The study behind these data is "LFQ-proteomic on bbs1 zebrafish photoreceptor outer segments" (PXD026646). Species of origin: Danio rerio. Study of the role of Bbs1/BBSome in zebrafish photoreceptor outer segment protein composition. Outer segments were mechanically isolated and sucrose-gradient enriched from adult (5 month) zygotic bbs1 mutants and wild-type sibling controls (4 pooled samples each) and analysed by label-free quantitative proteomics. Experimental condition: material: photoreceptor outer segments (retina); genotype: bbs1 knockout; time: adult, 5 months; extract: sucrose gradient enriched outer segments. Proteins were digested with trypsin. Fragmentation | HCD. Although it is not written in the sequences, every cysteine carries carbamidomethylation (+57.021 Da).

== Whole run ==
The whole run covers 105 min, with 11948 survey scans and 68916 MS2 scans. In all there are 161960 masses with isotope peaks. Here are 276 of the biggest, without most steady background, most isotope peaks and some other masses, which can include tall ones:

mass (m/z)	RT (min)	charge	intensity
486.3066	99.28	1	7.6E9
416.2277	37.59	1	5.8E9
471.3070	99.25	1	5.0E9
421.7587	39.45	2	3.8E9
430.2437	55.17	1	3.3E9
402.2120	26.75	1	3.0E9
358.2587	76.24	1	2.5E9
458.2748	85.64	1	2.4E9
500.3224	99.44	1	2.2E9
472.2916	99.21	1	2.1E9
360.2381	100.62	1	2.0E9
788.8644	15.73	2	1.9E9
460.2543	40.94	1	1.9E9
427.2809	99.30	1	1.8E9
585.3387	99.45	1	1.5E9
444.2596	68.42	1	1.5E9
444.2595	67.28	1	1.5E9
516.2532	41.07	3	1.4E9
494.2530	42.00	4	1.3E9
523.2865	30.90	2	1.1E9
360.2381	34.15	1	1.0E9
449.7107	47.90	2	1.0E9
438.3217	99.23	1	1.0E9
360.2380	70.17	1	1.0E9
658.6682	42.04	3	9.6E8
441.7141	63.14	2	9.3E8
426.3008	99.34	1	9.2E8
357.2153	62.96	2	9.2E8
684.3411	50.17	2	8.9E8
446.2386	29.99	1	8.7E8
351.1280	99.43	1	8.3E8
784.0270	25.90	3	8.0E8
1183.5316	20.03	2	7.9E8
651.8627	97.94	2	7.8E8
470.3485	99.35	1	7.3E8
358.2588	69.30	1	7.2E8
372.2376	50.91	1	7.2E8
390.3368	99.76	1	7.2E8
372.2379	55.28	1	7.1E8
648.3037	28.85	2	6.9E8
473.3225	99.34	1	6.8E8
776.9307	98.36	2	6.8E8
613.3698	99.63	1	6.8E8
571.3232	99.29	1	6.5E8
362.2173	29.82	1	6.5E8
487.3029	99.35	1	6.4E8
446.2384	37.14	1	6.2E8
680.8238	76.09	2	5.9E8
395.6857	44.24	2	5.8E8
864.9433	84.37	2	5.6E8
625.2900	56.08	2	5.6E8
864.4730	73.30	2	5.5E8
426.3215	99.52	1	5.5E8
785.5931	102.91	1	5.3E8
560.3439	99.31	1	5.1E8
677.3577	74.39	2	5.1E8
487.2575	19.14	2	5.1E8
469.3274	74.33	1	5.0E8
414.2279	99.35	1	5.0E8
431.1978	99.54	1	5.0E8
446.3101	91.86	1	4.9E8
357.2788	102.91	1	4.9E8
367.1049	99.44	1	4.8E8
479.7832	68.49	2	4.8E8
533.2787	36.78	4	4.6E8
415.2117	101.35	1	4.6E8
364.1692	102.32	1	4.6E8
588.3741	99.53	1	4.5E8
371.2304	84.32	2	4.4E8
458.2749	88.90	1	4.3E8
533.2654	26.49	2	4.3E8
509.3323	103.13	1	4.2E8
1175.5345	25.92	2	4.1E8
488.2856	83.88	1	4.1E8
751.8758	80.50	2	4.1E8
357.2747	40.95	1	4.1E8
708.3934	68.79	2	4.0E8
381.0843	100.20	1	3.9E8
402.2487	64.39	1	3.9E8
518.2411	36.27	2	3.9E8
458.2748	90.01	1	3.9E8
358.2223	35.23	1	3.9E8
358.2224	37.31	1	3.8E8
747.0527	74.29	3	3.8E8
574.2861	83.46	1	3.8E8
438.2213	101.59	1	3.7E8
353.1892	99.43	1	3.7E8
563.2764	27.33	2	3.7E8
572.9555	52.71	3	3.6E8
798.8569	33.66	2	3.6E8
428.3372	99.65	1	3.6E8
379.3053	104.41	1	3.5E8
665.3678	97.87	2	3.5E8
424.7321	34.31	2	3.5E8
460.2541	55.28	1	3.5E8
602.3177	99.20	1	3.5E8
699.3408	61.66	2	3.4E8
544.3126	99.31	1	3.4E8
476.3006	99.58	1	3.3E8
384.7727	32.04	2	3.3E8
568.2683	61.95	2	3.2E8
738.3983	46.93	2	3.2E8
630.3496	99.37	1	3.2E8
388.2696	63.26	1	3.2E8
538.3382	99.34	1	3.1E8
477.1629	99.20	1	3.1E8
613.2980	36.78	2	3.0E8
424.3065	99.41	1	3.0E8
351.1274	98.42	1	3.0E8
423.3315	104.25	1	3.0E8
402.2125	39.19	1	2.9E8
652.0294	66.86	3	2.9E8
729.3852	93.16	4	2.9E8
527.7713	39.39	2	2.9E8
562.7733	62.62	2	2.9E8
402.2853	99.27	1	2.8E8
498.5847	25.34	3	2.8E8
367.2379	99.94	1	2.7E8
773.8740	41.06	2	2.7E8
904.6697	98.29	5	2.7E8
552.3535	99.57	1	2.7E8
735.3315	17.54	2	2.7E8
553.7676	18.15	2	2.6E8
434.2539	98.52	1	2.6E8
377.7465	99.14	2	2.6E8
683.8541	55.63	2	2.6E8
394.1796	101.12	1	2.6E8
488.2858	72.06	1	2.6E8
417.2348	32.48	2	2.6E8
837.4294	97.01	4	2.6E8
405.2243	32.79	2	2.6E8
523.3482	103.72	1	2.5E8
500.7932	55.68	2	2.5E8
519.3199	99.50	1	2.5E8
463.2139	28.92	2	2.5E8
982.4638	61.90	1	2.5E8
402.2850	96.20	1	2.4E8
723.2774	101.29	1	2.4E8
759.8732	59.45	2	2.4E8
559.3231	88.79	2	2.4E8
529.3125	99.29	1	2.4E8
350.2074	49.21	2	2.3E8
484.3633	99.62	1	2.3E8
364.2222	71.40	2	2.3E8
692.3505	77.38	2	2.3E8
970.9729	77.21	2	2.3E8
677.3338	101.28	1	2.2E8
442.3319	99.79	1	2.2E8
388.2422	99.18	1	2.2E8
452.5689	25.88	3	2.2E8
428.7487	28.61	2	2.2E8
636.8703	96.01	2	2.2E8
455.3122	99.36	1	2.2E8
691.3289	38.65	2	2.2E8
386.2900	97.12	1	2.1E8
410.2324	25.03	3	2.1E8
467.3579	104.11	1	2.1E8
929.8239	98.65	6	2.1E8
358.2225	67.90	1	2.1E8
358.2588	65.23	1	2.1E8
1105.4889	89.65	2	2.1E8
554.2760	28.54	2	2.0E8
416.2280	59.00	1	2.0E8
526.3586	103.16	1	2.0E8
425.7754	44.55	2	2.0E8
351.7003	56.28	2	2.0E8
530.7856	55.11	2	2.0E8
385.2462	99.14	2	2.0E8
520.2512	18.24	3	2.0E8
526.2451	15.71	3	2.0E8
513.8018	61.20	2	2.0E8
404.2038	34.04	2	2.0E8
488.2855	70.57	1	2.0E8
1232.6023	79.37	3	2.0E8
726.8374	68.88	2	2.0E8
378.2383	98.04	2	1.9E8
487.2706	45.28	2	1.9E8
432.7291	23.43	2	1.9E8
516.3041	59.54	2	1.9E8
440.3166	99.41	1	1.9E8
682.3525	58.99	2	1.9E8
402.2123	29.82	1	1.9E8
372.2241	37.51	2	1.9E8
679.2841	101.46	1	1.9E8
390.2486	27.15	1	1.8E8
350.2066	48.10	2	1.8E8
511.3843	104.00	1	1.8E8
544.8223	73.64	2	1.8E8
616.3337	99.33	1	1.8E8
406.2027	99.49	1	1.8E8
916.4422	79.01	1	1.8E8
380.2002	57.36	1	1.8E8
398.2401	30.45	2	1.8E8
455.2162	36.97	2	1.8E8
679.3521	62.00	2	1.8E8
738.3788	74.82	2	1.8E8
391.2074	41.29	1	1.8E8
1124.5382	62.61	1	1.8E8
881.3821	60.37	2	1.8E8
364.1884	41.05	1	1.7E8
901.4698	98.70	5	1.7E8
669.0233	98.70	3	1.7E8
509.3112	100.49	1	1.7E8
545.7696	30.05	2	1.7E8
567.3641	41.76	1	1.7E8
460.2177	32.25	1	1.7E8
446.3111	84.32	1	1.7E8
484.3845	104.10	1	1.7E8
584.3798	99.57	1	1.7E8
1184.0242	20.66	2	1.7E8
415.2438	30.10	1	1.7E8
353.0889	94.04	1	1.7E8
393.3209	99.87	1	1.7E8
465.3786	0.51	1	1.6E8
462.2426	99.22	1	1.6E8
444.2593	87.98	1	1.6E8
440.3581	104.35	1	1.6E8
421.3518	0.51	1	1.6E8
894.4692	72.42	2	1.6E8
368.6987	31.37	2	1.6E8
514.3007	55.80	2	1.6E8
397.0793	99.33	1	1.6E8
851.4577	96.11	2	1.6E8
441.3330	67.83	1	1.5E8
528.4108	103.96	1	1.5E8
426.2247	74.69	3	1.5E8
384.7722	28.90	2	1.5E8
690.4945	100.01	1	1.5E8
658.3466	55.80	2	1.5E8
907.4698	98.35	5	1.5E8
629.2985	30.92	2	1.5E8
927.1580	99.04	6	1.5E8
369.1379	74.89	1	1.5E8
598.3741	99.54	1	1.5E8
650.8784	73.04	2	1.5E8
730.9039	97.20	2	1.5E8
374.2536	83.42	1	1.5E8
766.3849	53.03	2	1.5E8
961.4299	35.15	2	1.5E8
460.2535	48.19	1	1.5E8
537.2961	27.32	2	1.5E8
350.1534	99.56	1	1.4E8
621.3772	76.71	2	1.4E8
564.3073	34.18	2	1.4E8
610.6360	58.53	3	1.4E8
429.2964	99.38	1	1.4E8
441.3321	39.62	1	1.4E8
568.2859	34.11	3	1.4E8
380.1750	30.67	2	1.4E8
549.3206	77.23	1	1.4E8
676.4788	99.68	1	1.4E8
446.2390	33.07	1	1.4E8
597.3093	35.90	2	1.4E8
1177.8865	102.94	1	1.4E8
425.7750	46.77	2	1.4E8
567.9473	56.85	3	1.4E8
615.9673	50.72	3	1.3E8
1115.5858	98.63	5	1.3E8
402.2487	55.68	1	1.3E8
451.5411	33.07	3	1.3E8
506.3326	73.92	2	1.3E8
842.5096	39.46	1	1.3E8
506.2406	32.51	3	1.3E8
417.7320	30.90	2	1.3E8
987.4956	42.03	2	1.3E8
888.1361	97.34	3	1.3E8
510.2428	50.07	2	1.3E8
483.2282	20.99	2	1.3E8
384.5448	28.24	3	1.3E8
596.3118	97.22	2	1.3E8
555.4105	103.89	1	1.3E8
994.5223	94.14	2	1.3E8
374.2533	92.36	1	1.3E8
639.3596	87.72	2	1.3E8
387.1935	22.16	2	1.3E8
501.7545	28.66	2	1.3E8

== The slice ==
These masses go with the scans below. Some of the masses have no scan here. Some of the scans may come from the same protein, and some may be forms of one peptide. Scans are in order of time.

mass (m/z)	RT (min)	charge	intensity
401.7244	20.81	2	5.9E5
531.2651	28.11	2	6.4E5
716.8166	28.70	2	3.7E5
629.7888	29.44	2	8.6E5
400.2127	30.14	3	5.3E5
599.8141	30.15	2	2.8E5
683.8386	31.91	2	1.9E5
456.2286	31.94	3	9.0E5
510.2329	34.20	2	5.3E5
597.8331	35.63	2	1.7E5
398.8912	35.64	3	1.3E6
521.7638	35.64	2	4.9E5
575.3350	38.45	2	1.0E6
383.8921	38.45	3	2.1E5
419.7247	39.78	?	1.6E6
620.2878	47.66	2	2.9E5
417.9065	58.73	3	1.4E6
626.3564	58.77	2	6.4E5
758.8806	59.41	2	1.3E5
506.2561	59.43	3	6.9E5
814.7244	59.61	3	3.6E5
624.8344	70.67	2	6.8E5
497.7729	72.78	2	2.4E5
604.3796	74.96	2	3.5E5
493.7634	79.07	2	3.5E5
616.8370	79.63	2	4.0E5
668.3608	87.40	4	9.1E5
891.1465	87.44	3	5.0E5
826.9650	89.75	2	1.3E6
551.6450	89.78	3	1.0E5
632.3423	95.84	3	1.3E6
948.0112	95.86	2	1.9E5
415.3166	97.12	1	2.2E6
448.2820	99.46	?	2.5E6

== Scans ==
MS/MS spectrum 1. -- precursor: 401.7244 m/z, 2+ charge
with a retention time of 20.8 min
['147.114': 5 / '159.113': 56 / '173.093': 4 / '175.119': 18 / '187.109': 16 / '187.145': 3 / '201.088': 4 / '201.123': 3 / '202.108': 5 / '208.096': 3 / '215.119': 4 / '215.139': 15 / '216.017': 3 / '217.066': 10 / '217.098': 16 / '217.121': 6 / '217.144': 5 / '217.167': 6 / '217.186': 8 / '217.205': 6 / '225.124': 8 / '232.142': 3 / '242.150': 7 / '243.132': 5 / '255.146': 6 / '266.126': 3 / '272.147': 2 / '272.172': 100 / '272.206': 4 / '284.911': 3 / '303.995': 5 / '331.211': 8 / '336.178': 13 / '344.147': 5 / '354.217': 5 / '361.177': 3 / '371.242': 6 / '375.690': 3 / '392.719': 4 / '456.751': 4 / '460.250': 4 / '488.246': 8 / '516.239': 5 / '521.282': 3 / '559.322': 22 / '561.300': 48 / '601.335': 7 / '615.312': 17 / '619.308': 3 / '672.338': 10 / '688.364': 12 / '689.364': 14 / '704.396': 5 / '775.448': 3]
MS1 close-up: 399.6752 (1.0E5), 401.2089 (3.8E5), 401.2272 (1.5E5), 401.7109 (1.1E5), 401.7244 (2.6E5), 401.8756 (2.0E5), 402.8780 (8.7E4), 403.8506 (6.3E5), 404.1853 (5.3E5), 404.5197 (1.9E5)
Labelled peaks: {"y1": 175.119, "y2": 232.142, "y3": 331.211, "y4": 460.250, "y5": 561.300, "y6": 689.364, "b2": 242.150, "y5-H2O(2+)": 272.147, "y6-NH3": 672.338, "y6-H2O(2+)": 336.178, "b2-NH3": 225.124, "prec-H2O(2+)": 392.719}
Match: LQTEVGR
Reliability: 98%
Not ruled out: none

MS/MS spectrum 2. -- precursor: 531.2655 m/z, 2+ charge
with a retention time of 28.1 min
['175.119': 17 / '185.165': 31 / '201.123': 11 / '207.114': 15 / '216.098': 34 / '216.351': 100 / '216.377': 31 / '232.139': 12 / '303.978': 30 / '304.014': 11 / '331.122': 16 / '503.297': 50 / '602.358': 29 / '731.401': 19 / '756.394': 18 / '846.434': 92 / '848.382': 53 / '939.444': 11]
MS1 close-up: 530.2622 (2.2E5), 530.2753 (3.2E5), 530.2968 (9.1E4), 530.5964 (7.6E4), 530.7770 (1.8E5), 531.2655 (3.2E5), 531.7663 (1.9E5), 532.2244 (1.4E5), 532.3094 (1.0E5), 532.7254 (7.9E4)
Labelled peaks: {"y1": 175.119, "y2": 232.139, "y5": 503.297, "y6": 602.358, "y7": 731.401, "y8": 846.434, "b2": 216.098, "b3": 331.122}
Match: SQDEVSAIGR
Reliability: 99%
Not ruled out: none

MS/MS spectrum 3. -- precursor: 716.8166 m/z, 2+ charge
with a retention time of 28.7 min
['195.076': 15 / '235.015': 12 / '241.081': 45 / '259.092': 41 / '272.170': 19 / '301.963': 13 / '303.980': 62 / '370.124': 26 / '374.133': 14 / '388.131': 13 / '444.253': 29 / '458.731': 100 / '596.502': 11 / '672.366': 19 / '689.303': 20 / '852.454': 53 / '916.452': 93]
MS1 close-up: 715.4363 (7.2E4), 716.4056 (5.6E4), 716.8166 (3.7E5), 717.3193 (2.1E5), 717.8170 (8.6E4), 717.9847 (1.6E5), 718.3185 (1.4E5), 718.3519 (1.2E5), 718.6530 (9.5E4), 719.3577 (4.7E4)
Labelled peaks: {"y2": 272.170, "y4": 444.253, "y6": 672.366, "y8": 916.452, "y8(2+)": 458.731, "b2": 259.092, "b3": 388.131, "y8-CH4SO": 852.454, "b2-H2O": 241.081, "b3-H2O": 370.124}
Match: EEEEPM[Oxidation]EVTAPR
Reliability: 99%
Not ruled out: none

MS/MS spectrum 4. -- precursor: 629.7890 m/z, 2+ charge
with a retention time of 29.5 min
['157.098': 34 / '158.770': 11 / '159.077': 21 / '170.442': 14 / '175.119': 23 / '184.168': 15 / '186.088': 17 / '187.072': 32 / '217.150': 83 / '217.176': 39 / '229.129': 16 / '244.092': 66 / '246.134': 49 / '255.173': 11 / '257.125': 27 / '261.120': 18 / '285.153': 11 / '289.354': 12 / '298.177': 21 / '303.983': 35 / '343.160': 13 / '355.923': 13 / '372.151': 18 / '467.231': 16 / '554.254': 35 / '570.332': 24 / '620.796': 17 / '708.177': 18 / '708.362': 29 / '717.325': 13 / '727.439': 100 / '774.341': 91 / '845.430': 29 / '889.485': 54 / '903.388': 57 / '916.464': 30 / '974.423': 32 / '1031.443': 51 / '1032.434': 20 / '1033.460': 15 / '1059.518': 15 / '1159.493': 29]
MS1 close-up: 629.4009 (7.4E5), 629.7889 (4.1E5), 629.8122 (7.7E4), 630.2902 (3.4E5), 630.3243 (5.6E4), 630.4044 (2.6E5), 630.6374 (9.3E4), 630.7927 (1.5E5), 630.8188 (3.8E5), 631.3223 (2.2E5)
Labelled peaks: {"y1": 175.119, "y3": 467.231, "y4": 554.254, "y5": 717.325, "y6": 774.341, "y7": 903.388, "y8": 974.423, "y9": 1031.443, "y11": 1159.493, "b2": 157.098, "b4": 285.153, "prec-H2O(2+)": 620.796, "internal GAG": 186.088, "internal GAGA": 257.125}
Match: VGAGAEGYSYER
Reliability: 99%
Not ruled out: none

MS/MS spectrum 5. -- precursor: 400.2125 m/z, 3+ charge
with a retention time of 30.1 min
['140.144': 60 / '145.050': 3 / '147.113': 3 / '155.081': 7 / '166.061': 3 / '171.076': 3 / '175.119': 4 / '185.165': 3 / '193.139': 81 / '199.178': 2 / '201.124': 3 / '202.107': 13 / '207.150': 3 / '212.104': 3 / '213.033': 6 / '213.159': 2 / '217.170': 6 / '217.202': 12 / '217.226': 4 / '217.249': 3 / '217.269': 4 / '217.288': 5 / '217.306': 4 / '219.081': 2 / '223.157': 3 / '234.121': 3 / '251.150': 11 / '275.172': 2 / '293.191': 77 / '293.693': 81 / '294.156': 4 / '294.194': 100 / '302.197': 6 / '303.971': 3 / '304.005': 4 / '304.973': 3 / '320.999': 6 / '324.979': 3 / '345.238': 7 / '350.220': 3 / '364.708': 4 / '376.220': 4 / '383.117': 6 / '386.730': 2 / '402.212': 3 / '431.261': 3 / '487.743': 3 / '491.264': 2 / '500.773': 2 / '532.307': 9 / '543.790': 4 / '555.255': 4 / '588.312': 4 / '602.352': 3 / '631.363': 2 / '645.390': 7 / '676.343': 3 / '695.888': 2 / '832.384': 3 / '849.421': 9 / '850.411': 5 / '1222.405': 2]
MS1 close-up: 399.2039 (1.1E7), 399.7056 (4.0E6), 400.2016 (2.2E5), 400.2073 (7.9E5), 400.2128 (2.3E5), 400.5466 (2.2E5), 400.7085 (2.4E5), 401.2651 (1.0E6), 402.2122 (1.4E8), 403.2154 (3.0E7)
Labelled peaks: {"y1": 147.113, "y2": 275.172, "y3": 376.220, "b2": 213.159, "b3": 350.220, "b6": 676.343, "y7-NH3": 832.384, "a2": 185.165}
Match: VLHPDNFTQK
Reliability: 90%
Not ruled out: none

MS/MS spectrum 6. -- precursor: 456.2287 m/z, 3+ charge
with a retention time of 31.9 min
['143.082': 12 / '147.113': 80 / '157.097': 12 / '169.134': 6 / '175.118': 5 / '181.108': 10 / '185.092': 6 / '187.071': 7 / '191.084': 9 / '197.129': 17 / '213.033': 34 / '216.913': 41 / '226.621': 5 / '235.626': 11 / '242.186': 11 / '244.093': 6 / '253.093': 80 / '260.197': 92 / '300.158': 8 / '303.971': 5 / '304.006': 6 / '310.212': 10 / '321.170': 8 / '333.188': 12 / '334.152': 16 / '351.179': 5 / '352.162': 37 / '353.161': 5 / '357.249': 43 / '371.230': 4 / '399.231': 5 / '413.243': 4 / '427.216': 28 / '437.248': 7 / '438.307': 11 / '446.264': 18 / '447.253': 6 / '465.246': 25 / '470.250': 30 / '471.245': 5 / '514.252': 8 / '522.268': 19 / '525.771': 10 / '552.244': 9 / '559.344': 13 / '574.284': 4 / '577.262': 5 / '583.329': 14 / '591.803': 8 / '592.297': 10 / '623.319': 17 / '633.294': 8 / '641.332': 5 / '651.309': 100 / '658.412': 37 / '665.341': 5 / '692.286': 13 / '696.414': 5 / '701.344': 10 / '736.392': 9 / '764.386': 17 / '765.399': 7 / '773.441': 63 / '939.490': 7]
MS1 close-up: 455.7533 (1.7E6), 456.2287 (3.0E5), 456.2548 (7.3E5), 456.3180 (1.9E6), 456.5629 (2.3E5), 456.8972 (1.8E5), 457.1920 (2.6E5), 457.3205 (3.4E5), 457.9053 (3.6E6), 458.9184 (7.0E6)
Labelled peaks: {"y1": 175.118, "y3": 333.188, "y4": 470.250, "y4(2+)": 235.626, "y5": 583.329, "y6": 696.414, "y8": 939.490, "y10(2+)": 591.803, "y11(3+)": 427.216, "b2": 185.092, "y4-H2O(2+)": 226.621, "y9-NH3(2+)": 525.771, "a2": 157.097}
Match: SPDQDQLLHTGR
Reliability: 90%
Not ruled out: none
Probably co-isolated: HDVIGEIK [z=2] - y1 147.113, b2 253.093, y2 260.197, b3 352.162, b4 465.246, b5 522.268, y5 559.344, b6 651.309, y6 658.412, y7 773.441

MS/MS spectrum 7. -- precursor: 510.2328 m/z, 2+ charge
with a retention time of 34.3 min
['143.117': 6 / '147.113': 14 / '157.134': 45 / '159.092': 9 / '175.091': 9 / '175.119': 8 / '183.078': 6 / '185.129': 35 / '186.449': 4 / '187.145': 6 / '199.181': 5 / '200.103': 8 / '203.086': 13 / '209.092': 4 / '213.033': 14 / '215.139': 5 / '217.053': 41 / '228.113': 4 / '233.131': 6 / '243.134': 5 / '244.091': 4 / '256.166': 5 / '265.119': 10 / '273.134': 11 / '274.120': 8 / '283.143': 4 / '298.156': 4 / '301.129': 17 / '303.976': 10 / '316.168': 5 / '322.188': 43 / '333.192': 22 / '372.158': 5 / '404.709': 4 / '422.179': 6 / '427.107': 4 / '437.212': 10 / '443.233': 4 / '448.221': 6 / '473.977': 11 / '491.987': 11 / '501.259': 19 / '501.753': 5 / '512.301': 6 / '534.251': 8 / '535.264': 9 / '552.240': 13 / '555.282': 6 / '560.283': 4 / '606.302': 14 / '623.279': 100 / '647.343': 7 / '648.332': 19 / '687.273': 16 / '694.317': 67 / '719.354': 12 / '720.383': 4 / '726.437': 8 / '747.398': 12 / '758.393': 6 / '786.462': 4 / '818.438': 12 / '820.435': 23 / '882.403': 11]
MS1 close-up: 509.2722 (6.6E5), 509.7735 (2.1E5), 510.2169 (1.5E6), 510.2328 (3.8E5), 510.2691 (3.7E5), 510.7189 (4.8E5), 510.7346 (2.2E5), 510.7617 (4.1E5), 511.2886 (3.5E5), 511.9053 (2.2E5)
Labelled peaks: {"y1": 147.113, "y2": 333.192, "y3": 448.221, "y7": 882.403, "b2": 301.129, "b6": 687.273, "y2-NH3": 316.168, "a2": 273.134, "immonium W": 159.092}
Match: HYGVDDWK
Reliability: 70%
Not ruled out: none
Probably co-isolated: AMAVDVATSR [z=2] - y1 175.119, b2 203.086, b3 274.120, y6 648.332, y7 747.398, y8 818.438

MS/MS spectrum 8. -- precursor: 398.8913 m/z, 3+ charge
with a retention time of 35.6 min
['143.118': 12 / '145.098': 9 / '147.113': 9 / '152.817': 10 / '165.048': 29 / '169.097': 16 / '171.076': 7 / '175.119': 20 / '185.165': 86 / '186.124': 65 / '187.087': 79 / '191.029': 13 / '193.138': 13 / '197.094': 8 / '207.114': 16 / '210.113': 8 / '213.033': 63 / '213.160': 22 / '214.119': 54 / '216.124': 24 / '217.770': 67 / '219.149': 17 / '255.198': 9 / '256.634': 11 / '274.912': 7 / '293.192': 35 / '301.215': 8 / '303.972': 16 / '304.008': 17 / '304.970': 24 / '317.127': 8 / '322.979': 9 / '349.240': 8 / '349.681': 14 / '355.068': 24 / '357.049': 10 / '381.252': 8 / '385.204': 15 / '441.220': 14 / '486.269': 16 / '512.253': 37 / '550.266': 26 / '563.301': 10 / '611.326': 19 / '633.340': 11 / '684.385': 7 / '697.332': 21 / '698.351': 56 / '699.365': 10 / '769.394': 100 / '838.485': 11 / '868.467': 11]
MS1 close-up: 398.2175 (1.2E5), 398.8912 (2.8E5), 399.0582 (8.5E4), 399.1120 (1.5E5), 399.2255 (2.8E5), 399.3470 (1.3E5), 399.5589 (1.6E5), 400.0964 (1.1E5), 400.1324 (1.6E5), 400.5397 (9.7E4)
Labelled peaks: {"y1": 175.119, "y3": 441.220, "y4": 512.253, "y4(2+)": 256.634, "y5": 611.326, "y6": 698.351, "y6(2+)": 349.681, "y7": 769.394, "y7(2+)": 385.204, "y8": 868.467, "b2": 213.160, "a2": 185.165}
Match: IVNVASVAHER
Reliability: 99%
Not ruled out: none

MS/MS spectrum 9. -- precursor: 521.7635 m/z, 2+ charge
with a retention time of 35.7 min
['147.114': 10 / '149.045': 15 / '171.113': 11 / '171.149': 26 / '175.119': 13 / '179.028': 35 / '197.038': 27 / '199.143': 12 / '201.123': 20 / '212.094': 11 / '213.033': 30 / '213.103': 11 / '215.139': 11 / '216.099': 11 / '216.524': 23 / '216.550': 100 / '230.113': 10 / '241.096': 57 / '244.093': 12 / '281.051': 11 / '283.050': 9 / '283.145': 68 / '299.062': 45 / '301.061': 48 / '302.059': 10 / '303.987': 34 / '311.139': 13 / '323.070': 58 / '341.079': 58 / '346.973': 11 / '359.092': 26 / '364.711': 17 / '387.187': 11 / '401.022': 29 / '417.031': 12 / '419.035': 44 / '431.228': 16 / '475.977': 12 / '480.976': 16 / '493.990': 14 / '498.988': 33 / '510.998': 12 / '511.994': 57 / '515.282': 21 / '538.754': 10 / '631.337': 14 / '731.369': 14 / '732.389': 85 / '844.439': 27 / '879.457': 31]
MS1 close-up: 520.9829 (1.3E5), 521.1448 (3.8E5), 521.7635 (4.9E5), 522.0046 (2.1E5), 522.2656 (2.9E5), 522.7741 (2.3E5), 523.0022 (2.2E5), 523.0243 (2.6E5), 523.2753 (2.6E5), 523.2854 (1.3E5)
Labelled peaks: {"y1": 147.114, "y5": 631.337, "y6": 732.389, "y7": 879.457, "b2": 311.139, "y3-NH3": 387.187, "y7-H2O(2+)": 431.228, "a2": 283.145}
Match: YFTNIQEK
Reliability: 75%
Not ruled out: none

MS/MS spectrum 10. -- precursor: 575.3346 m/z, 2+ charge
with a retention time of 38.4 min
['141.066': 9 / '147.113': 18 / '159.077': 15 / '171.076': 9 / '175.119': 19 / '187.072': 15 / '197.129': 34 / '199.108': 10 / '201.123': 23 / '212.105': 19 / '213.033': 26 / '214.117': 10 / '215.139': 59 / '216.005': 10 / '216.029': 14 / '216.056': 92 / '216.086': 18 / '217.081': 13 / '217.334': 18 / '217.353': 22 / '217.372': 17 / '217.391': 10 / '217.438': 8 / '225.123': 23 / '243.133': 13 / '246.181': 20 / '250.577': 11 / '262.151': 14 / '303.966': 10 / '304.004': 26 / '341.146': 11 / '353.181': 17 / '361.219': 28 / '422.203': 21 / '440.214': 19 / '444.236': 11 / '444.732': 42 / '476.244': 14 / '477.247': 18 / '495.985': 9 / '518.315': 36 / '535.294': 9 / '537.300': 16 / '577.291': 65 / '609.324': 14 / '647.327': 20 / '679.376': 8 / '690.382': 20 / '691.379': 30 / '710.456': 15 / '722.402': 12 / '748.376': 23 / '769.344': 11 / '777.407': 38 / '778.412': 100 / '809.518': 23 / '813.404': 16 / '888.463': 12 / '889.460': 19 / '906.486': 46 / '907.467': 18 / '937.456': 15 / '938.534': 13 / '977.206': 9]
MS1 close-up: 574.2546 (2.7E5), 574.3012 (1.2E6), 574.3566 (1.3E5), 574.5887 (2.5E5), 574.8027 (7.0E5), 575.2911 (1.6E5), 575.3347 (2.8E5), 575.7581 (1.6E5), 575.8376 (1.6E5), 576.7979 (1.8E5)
Labelled peaks: {"y1": 147.113, "y6": 710.456, "y7": 809.518, "y9(2+)": 518.315, "b2": 212.105, "b3": 341.146, "b4": 440.214, "b4-H2O": 422.203}
Match: NPEVIHTVIK
Reliability: 90%
Not ruled out: none
Probably co-isolated: EIQSITDVSR [z=2] - y1 175.119, b2 243.133, y2 262.151, y3 361.219, y4 476.244, y5 577.291, y6 690.382, y7 777.407

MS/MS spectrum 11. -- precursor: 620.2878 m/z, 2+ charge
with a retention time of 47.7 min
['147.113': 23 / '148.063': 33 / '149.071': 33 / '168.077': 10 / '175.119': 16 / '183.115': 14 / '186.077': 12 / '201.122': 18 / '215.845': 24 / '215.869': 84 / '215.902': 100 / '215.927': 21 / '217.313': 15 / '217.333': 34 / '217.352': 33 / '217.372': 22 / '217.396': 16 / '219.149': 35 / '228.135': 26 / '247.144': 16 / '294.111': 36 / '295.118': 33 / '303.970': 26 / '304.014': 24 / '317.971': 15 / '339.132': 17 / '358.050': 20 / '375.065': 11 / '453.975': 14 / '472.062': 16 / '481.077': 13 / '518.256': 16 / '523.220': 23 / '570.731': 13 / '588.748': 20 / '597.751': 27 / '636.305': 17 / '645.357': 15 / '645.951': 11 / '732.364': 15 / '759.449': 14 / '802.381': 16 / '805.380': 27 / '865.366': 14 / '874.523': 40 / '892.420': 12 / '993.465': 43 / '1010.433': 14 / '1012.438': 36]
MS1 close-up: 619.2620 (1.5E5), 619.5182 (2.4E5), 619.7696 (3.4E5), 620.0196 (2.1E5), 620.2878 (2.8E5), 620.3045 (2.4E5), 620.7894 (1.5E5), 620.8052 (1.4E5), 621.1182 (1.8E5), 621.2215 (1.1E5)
Labelled peaks: {"y1": 147.113, "y4": 523.220, "y5": 636.305, "y7": 865.366, "y8": 1012.438, "b2": 228.135}
Match: INFNDINM[Oxidation]DK
Reliability: 85%
Not ruled out: none

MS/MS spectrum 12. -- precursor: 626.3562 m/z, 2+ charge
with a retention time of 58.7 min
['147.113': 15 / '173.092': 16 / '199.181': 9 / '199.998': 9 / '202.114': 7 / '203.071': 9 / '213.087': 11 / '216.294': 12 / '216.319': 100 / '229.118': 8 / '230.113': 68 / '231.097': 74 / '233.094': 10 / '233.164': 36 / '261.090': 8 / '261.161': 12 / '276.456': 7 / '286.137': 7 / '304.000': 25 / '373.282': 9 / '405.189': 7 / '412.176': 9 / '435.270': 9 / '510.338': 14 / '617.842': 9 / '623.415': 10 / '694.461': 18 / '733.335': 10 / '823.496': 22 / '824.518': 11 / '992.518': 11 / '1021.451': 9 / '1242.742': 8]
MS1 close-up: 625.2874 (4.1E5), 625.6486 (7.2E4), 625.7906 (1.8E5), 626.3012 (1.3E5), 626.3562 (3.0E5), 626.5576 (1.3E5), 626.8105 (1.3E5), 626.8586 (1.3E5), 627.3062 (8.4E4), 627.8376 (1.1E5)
Labelled peaks: {"y1": 147.113, "y3": 373.282, "y4": 510.338, "y5": 623.415, "y6": 694.461, "y7": 823.496, "b10": 992.518, "b5-NH3": 412.176, "prec-NH3(2+)": 617.842}
Match: GSGNLEAIHLIK
Reliability: 99%
Not ruled out: none

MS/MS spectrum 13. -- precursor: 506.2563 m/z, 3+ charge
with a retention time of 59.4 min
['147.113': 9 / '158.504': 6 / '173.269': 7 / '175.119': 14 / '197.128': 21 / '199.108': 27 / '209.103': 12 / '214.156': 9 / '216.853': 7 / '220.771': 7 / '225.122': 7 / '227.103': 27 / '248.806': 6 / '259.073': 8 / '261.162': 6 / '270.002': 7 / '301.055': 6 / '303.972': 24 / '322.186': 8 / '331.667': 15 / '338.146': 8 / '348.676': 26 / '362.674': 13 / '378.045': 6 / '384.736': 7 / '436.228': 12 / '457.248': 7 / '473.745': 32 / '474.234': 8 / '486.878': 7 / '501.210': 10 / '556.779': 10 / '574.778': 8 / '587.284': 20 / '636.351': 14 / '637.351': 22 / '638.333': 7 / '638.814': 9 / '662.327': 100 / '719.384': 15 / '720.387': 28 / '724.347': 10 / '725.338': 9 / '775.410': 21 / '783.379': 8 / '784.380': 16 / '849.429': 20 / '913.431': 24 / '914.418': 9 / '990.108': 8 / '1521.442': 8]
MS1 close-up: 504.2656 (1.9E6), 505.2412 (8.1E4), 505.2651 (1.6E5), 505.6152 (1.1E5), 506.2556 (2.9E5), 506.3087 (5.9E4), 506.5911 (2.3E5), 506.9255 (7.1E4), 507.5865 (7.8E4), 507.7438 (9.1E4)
Labelled peaks: {"y1": 175.119, "y2": 322.186, "y3": 436.228, "y5": 662.327, "y5(2+)": 331.667, "y6": 775.410, "y9(2+)": 556.779, "b2-NH3": 225.122, "b5-H2O": 587.284, "b6-H2O": 724.347, "b6-H2O(2+)": 362.674, "a2": 214.156, "internal EAH": 338.146, "internal YEAH": 501.210}
Match: QLYEAHLPENFR
Reliability: 98%
Not ruled out: none

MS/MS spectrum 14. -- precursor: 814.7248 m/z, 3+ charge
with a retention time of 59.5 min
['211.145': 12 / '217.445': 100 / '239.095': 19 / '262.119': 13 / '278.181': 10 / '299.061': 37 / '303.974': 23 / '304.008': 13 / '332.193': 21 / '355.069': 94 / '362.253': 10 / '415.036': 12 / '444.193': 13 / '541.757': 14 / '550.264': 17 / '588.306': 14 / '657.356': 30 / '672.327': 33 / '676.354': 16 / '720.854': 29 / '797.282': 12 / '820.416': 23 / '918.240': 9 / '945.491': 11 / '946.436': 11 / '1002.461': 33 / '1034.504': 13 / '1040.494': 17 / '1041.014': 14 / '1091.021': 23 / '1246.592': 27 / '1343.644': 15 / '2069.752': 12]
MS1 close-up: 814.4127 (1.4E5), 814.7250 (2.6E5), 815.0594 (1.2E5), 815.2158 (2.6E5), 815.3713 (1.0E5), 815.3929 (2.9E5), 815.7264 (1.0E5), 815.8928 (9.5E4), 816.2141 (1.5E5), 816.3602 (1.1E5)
Labelled peaks: {"y3": 332.193, "y6": 657.356, "y7": 820.416, "y9": 1034.504, "y11": 1246.592, "y12": 1343.644, "y12(2+)": 672.327, "y13(2+)": 720.854, "y19(2+)": 1040.494, "y20(2+)": 1091.021, "b2": 262.119, "b9": 1002.461, "b10(2+)": 550.264, "internal PL": 211.145}
Match: FNTDAERPAPPPDVDYPLDGQK
Reliability: 90%
Not ruled out: none

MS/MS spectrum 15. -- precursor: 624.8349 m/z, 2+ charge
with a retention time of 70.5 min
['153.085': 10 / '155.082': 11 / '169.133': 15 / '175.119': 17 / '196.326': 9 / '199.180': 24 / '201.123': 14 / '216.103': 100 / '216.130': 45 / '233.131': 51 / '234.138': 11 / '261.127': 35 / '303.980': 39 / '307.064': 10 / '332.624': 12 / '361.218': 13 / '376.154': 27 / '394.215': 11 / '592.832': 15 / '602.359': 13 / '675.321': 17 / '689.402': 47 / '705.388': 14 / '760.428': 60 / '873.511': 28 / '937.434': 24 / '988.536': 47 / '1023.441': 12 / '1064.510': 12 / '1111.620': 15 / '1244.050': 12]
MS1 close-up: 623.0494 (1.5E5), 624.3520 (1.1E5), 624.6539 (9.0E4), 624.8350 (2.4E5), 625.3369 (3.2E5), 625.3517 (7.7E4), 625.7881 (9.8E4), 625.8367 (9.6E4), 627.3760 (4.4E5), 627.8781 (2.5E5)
Labelled peaks: {"y1": 175.119, "y3": 361.218, "y5": 602.359, "y6": 689.402, "y7": 760.428, "y8": 873.511, "y9": 988.536, "b2": 261.127, "b3": 376.154, "a2": 233.131, "prec-CH4SO(2+)": 592.832, "internal SL": 201.123}
Match: M[Oxidation]LDLASLQSVR
Reliability: 99%
Not ruled out: none

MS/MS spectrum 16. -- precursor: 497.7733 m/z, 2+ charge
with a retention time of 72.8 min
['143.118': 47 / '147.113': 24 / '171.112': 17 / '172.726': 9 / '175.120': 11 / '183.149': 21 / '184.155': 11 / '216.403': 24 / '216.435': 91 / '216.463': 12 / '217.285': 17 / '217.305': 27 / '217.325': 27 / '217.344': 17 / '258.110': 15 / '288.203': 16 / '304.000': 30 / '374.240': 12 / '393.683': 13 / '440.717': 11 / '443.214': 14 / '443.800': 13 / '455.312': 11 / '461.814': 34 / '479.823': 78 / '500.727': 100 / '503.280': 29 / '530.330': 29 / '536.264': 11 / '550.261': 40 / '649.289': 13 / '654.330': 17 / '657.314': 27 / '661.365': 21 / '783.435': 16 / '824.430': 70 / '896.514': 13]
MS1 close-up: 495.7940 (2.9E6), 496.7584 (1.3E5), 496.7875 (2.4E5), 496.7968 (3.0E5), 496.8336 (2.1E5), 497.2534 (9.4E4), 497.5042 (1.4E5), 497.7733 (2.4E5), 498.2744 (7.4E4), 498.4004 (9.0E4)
Labelled peaks: {"y1": 175.120, "y2": 288.203, "y4": 530.330, "y5": 661.365, "y6": 824.430, "b2": 171.112, "a2": 143.118}
Match: AVYMLELR
Reliability: 99%
Not ruled out: none

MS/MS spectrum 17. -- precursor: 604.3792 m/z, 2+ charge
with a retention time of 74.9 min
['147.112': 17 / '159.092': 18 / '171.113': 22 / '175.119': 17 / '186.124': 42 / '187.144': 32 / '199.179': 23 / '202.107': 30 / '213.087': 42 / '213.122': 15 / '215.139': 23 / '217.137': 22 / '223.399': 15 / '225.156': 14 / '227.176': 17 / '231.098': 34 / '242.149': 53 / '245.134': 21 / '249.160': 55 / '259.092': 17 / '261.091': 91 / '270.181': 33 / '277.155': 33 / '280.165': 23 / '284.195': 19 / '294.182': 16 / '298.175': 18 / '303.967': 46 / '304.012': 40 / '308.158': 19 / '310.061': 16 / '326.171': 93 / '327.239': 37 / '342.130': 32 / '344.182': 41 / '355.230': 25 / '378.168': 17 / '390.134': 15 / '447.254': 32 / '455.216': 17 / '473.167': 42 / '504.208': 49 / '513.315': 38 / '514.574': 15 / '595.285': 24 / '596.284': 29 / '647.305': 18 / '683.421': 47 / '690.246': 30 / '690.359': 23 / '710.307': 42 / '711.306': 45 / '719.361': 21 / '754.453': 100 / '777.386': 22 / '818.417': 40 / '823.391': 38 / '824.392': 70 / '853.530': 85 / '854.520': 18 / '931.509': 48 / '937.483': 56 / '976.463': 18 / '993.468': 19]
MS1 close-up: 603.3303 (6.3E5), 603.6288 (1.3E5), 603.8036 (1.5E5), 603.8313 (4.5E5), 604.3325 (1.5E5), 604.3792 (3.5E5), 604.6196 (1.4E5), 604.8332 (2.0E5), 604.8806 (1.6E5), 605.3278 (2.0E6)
Labelled peaks: {"y1": 175.119, "y4": 513.315, "y6": 683.421, "y7": 754.453, "y8": 853.530, "b2": 171.113, "b3": 242.149, "b4": 355.230, "a4": 327.239}
Match: LGAIVAAVPQIR
Reliability: 99%
Not ruled out: none

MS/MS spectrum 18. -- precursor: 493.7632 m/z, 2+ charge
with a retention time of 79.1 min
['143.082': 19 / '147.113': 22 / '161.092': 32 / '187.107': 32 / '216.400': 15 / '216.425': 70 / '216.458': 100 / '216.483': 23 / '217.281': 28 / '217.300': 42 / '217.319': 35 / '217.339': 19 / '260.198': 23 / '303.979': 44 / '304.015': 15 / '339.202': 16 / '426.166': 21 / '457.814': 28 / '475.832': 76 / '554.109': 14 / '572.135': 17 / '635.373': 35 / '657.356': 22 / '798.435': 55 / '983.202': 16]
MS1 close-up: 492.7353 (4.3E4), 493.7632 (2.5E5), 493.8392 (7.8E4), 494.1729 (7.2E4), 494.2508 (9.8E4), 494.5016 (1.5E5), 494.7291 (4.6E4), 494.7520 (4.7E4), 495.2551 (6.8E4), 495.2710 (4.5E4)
Labelled peaks: {"y1": 147.113, "y2": 260.198, "y5": 635.373, "y6": 798.435, "a2": 161.092, "internal YFD": 426.166}
Match: TSYFDILK
Reliability: 80%
Not ruled out: none

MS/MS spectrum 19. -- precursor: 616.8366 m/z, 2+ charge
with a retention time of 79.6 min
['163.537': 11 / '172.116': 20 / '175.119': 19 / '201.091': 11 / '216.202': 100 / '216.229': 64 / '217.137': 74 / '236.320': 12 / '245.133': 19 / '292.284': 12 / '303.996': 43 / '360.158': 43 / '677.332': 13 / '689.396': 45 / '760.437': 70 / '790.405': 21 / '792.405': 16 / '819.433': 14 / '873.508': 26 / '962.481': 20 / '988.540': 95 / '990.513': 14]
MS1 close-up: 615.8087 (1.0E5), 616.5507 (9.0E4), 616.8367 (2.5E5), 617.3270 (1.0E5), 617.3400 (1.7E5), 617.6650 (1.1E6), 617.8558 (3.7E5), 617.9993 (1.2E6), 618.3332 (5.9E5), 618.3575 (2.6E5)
Compared with scan 15, this peptide measures about 16.00 Da lighter. Recurring here: that scan's y1, y6, y7, y8 and y9. Moved by the same mass: scan 15's b2 to 245.133, b3 to 360.158.
Labelled peaks: {"y1": 175.119, "y6": 689.396, "y7": 760.437, "y8": 873.508, "y9": 988.540, "b2": 245.133, "b3": 360.158, "a2": 217.137}
Match: MLDLASLQSVR
Reliability: 99%
Not ruled out: none

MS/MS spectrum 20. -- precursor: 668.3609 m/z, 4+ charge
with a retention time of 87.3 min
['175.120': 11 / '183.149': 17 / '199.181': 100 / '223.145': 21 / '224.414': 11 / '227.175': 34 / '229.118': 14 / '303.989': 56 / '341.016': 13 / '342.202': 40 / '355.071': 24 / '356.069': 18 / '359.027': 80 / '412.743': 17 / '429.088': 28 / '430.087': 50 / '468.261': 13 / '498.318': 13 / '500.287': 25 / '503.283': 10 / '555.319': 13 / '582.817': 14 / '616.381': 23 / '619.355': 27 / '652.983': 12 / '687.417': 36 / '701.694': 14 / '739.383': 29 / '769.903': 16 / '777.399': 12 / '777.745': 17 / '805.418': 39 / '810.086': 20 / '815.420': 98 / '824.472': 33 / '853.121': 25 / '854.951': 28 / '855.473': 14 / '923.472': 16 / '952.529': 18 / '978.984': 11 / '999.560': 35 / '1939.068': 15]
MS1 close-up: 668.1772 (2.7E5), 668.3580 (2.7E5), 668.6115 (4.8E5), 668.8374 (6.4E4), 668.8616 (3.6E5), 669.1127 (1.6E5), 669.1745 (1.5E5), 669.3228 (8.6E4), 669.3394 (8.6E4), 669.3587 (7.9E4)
Labelled peaks: {"y1": 175.120, "y6": 616.381, "y7": 687.417, "y8": 824.472, "y8(2+)": 412.743, "y9": 952.529, "y12(2+)": 619.355, "y15(2+)": 769.903, "y16(2+)": 805.418, "y17(2+)": 854.951, "y18(2+)": 923.472, "y20(3+)": 701.694, "y21(3+)": 739.383, "y23(3+)": 815.420, "y24(3+)": 853.121, "b2": 227.175, "b3": 342.202, "y9-NH3(2+)": 468.261, "y19-NH3(2+)": 978.984, "a2": 199.181, "internal LD": 229.118}
Match: ILDLLEQHVAEGDVSVQHAGLSALR
Reliability: 99%
Not ruled out: none

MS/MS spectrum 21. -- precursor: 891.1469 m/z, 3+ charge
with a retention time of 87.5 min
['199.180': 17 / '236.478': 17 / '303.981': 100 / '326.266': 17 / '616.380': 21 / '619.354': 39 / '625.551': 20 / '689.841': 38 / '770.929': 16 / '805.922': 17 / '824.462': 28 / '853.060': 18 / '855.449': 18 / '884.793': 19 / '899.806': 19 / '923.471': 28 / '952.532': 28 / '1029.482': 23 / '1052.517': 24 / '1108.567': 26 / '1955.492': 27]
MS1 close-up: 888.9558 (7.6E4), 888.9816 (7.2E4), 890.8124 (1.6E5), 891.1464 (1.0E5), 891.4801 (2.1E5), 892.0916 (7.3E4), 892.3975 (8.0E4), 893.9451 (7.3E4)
Labelled peaks: {"y6": 616.380, "y8": 824.462, "y9": 952.532, "y12(2+)": 619.354, "y18(2+)": 923.471, "y21(2+)": 1108.567, "a2": 199.180, "prec-H2O(3+)": 884.793}
Match: ILDLLEQHVAEGDVSVQHAGLSALR picked at isotope +1
Reliability: 90%
Not ruled out: none

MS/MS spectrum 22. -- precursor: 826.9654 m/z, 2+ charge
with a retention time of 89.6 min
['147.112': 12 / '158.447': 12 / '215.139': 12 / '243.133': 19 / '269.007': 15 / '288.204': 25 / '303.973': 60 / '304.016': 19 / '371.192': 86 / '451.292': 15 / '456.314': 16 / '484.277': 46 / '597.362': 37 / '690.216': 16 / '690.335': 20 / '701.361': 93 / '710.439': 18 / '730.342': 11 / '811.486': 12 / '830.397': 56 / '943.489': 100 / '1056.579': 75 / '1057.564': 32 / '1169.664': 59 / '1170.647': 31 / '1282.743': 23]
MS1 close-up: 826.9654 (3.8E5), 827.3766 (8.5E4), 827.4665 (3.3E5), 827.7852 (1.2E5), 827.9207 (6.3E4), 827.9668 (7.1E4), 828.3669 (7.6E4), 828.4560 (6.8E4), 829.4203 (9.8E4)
Labelled peaks: {"y2": 288.204, "y6": 701.361, "y7": 830.397, "y8": 943.489, "y9": 1056.579, "y10": 1169.664, "y11": 1282.743, "b2": 243.133, "b3": 371.192, "b4": 484.277, "b5": 597.362, "b6": 710.439, "a2": 215.139}
Match: LEQILILEPSNDLR
Reliability: 99%
Not ruled out: none

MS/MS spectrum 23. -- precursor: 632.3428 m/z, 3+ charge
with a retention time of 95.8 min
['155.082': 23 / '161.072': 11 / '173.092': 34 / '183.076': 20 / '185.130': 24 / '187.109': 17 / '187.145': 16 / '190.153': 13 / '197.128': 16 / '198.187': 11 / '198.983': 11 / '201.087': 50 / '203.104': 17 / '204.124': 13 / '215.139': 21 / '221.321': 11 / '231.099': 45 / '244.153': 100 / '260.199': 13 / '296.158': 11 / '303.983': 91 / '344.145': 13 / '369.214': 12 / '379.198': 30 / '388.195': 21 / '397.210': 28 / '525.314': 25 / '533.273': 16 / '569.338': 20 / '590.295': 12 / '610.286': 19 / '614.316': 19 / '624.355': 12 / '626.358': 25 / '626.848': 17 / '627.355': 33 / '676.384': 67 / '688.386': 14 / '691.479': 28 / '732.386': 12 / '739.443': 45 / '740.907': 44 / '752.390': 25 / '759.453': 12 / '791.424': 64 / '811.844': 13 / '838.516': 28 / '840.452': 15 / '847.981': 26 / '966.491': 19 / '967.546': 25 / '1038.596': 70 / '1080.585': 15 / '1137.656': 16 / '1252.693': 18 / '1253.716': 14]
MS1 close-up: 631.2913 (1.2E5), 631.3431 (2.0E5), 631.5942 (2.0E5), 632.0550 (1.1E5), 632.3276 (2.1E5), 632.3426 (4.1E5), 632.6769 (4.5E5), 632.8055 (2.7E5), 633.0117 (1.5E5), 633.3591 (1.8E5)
Labelled peaks: {"y2": 260.199, "y4": 525.314, "y5": 626.358, "y6": 739.443, "y7": 838.516, "y8": 967.546, "y9": 1038.596, "y10": 1137.656, "y10(2+)": 569.338, "y11": 1252.693, "y11(2+)": 626.848, "y12(2+)": 676.384, "y13(2+)": 740.907, "y14(2+)": 791.424, "y15(2+)": 847.981, "b2": 201.087, "y13-NH3(2+)": 732.386, "b2-H2O": 183.076, "b3-H2O": 296.158, "b4-H2O": 397.210, "a2": 173.092, "internal AL": 185.130, "internal LT-CO": 187.145, "internal LT-H2O": 197.128, "internal TE-CO": 203.104, "internal LT": 215.139, "internal TE": 231.099, "internal EVD": 344.145}
Match: EALTEVDVAEVLTHQLK
Reliability: 99%
Not ruled out: none

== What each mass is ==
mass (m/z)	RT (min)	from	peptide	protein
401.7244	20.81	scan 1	LQTEVGR	vapa
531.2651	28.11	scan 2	SQDEVSAIGR	hscb
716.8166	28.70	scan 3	EEEEPM[Oxidation]EVTAPR	hnrnpr
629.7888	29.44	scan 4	VGAGAEGYSYER	rbm4.2
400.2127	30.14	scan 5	VLHPDNFTQK	hscb
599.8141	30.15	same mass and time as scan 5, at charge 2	VLHPDNFTQK	hscb
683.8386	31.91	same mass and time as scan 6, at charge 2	SPDQDQLLHTGR	si:dkey-191g9.5
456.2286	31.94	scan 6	SPDQDQLLHTGR	si:dkey-191g9.5
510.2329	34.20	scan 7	HYGVDDWK (uncertain)	gmpr2, if the peptide is right
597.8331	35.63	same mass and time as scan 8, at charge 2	IVNVASVAHER	si:ch211-107o10.3
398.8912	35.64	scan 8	IVNVASVAHER	si:ch211-107o10.3
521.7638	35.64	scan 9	YFTNIQEK (uncertain)	hscb, if the peptide is right
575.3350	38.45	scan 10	NPEVIHTVIK	si:dkey-191g9.5
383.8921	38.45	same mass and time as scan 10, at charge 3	NPEVIHTVIK	si:dkey-191g9.5
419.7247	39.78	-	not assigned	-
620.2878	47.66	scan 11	INFNDINM[Oxidation]DK	si:ch211-107o10.3
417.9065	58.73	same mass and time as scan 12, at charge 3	GSGNLEAIHLIK	cct2
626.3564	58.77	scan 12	GSGNLEAIHLIK	cct2
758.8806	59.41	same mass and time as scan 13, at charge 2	QLYEAHLPENFR	smap1
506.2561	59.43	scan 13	QLYEAHLPENFR	smap1
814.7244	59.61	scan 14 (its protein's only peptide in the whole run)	FNTDAERPAPPPDVDYPLDGQK	actr10 (rests on one peptide)
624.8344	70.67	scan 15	M[Oxidation]LDLASLQSVR	si:ch211-107o10.3
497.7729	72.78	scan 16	AVYMLELR	hscb
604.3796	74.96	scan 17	LGAIVAAVPQIR	gmpr2
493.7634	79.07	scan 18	TSYFDILK (uncertain)	hscb, if the peptide is right
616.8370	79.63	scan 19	MLDLASLQSVR	si:ch211-107o10.3
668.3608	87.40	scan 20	ILDLLEQHVAEGDVSVQHAGLSALR	si:dkey-191g9.5
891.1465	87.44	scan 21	ILDLLEQHVAEGDVSVQHAGLSALR picked at isotope +1	si:dkey-191g9.5
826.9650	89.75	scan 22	LEQILILEPSNDLR	vapa
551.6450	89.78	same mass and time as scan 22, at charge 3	LEQILILEPSNDLR	vapa
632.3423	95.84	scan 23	EALTEVDVAEVLTHQLK	si:dkey-191g9.5
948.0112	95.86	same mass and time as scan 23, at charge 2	EALTEVDVAEVLTHQLK	si:dkey-191g9.5
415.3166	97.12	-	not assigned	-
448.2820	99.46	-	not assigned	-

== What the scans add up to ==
- Scans 1 and 22: 2 peptides of Vesicle-associated membrane protein-associated protein A (vapa, A0AC36K3U2). These scans cover residues 4-17 and 177-183 of its 246 residues.
- Scans 2, 5 and 16: 3 peptides of Iron-sulfur cluster co-chaperone protein HscB (hscb, B0V1J6). These scans cover residues 131-140, 169-176 and 208-217 of its 267 residues. Scans 9 and 18 may belong here too.
- Scans 6, 10, 20, 21 and 23: 4 peptides of Rap1 GTPase-GDP dissociation stimulator 1-B (si:dkey-191g9.5, A0ACD6B6S8). These scans cover residues 102-113, 170-186, 315-339 and 432-441 of its 560 residues.
- Scans 8, 11, 15 and 19: 3 peptides of Uncharacterized protein isoform X1 (si:ch211-107o10.3, A0A8M2BG52). These scans cover residues 106-116, 180-190 and 193-202 of its 327 residues.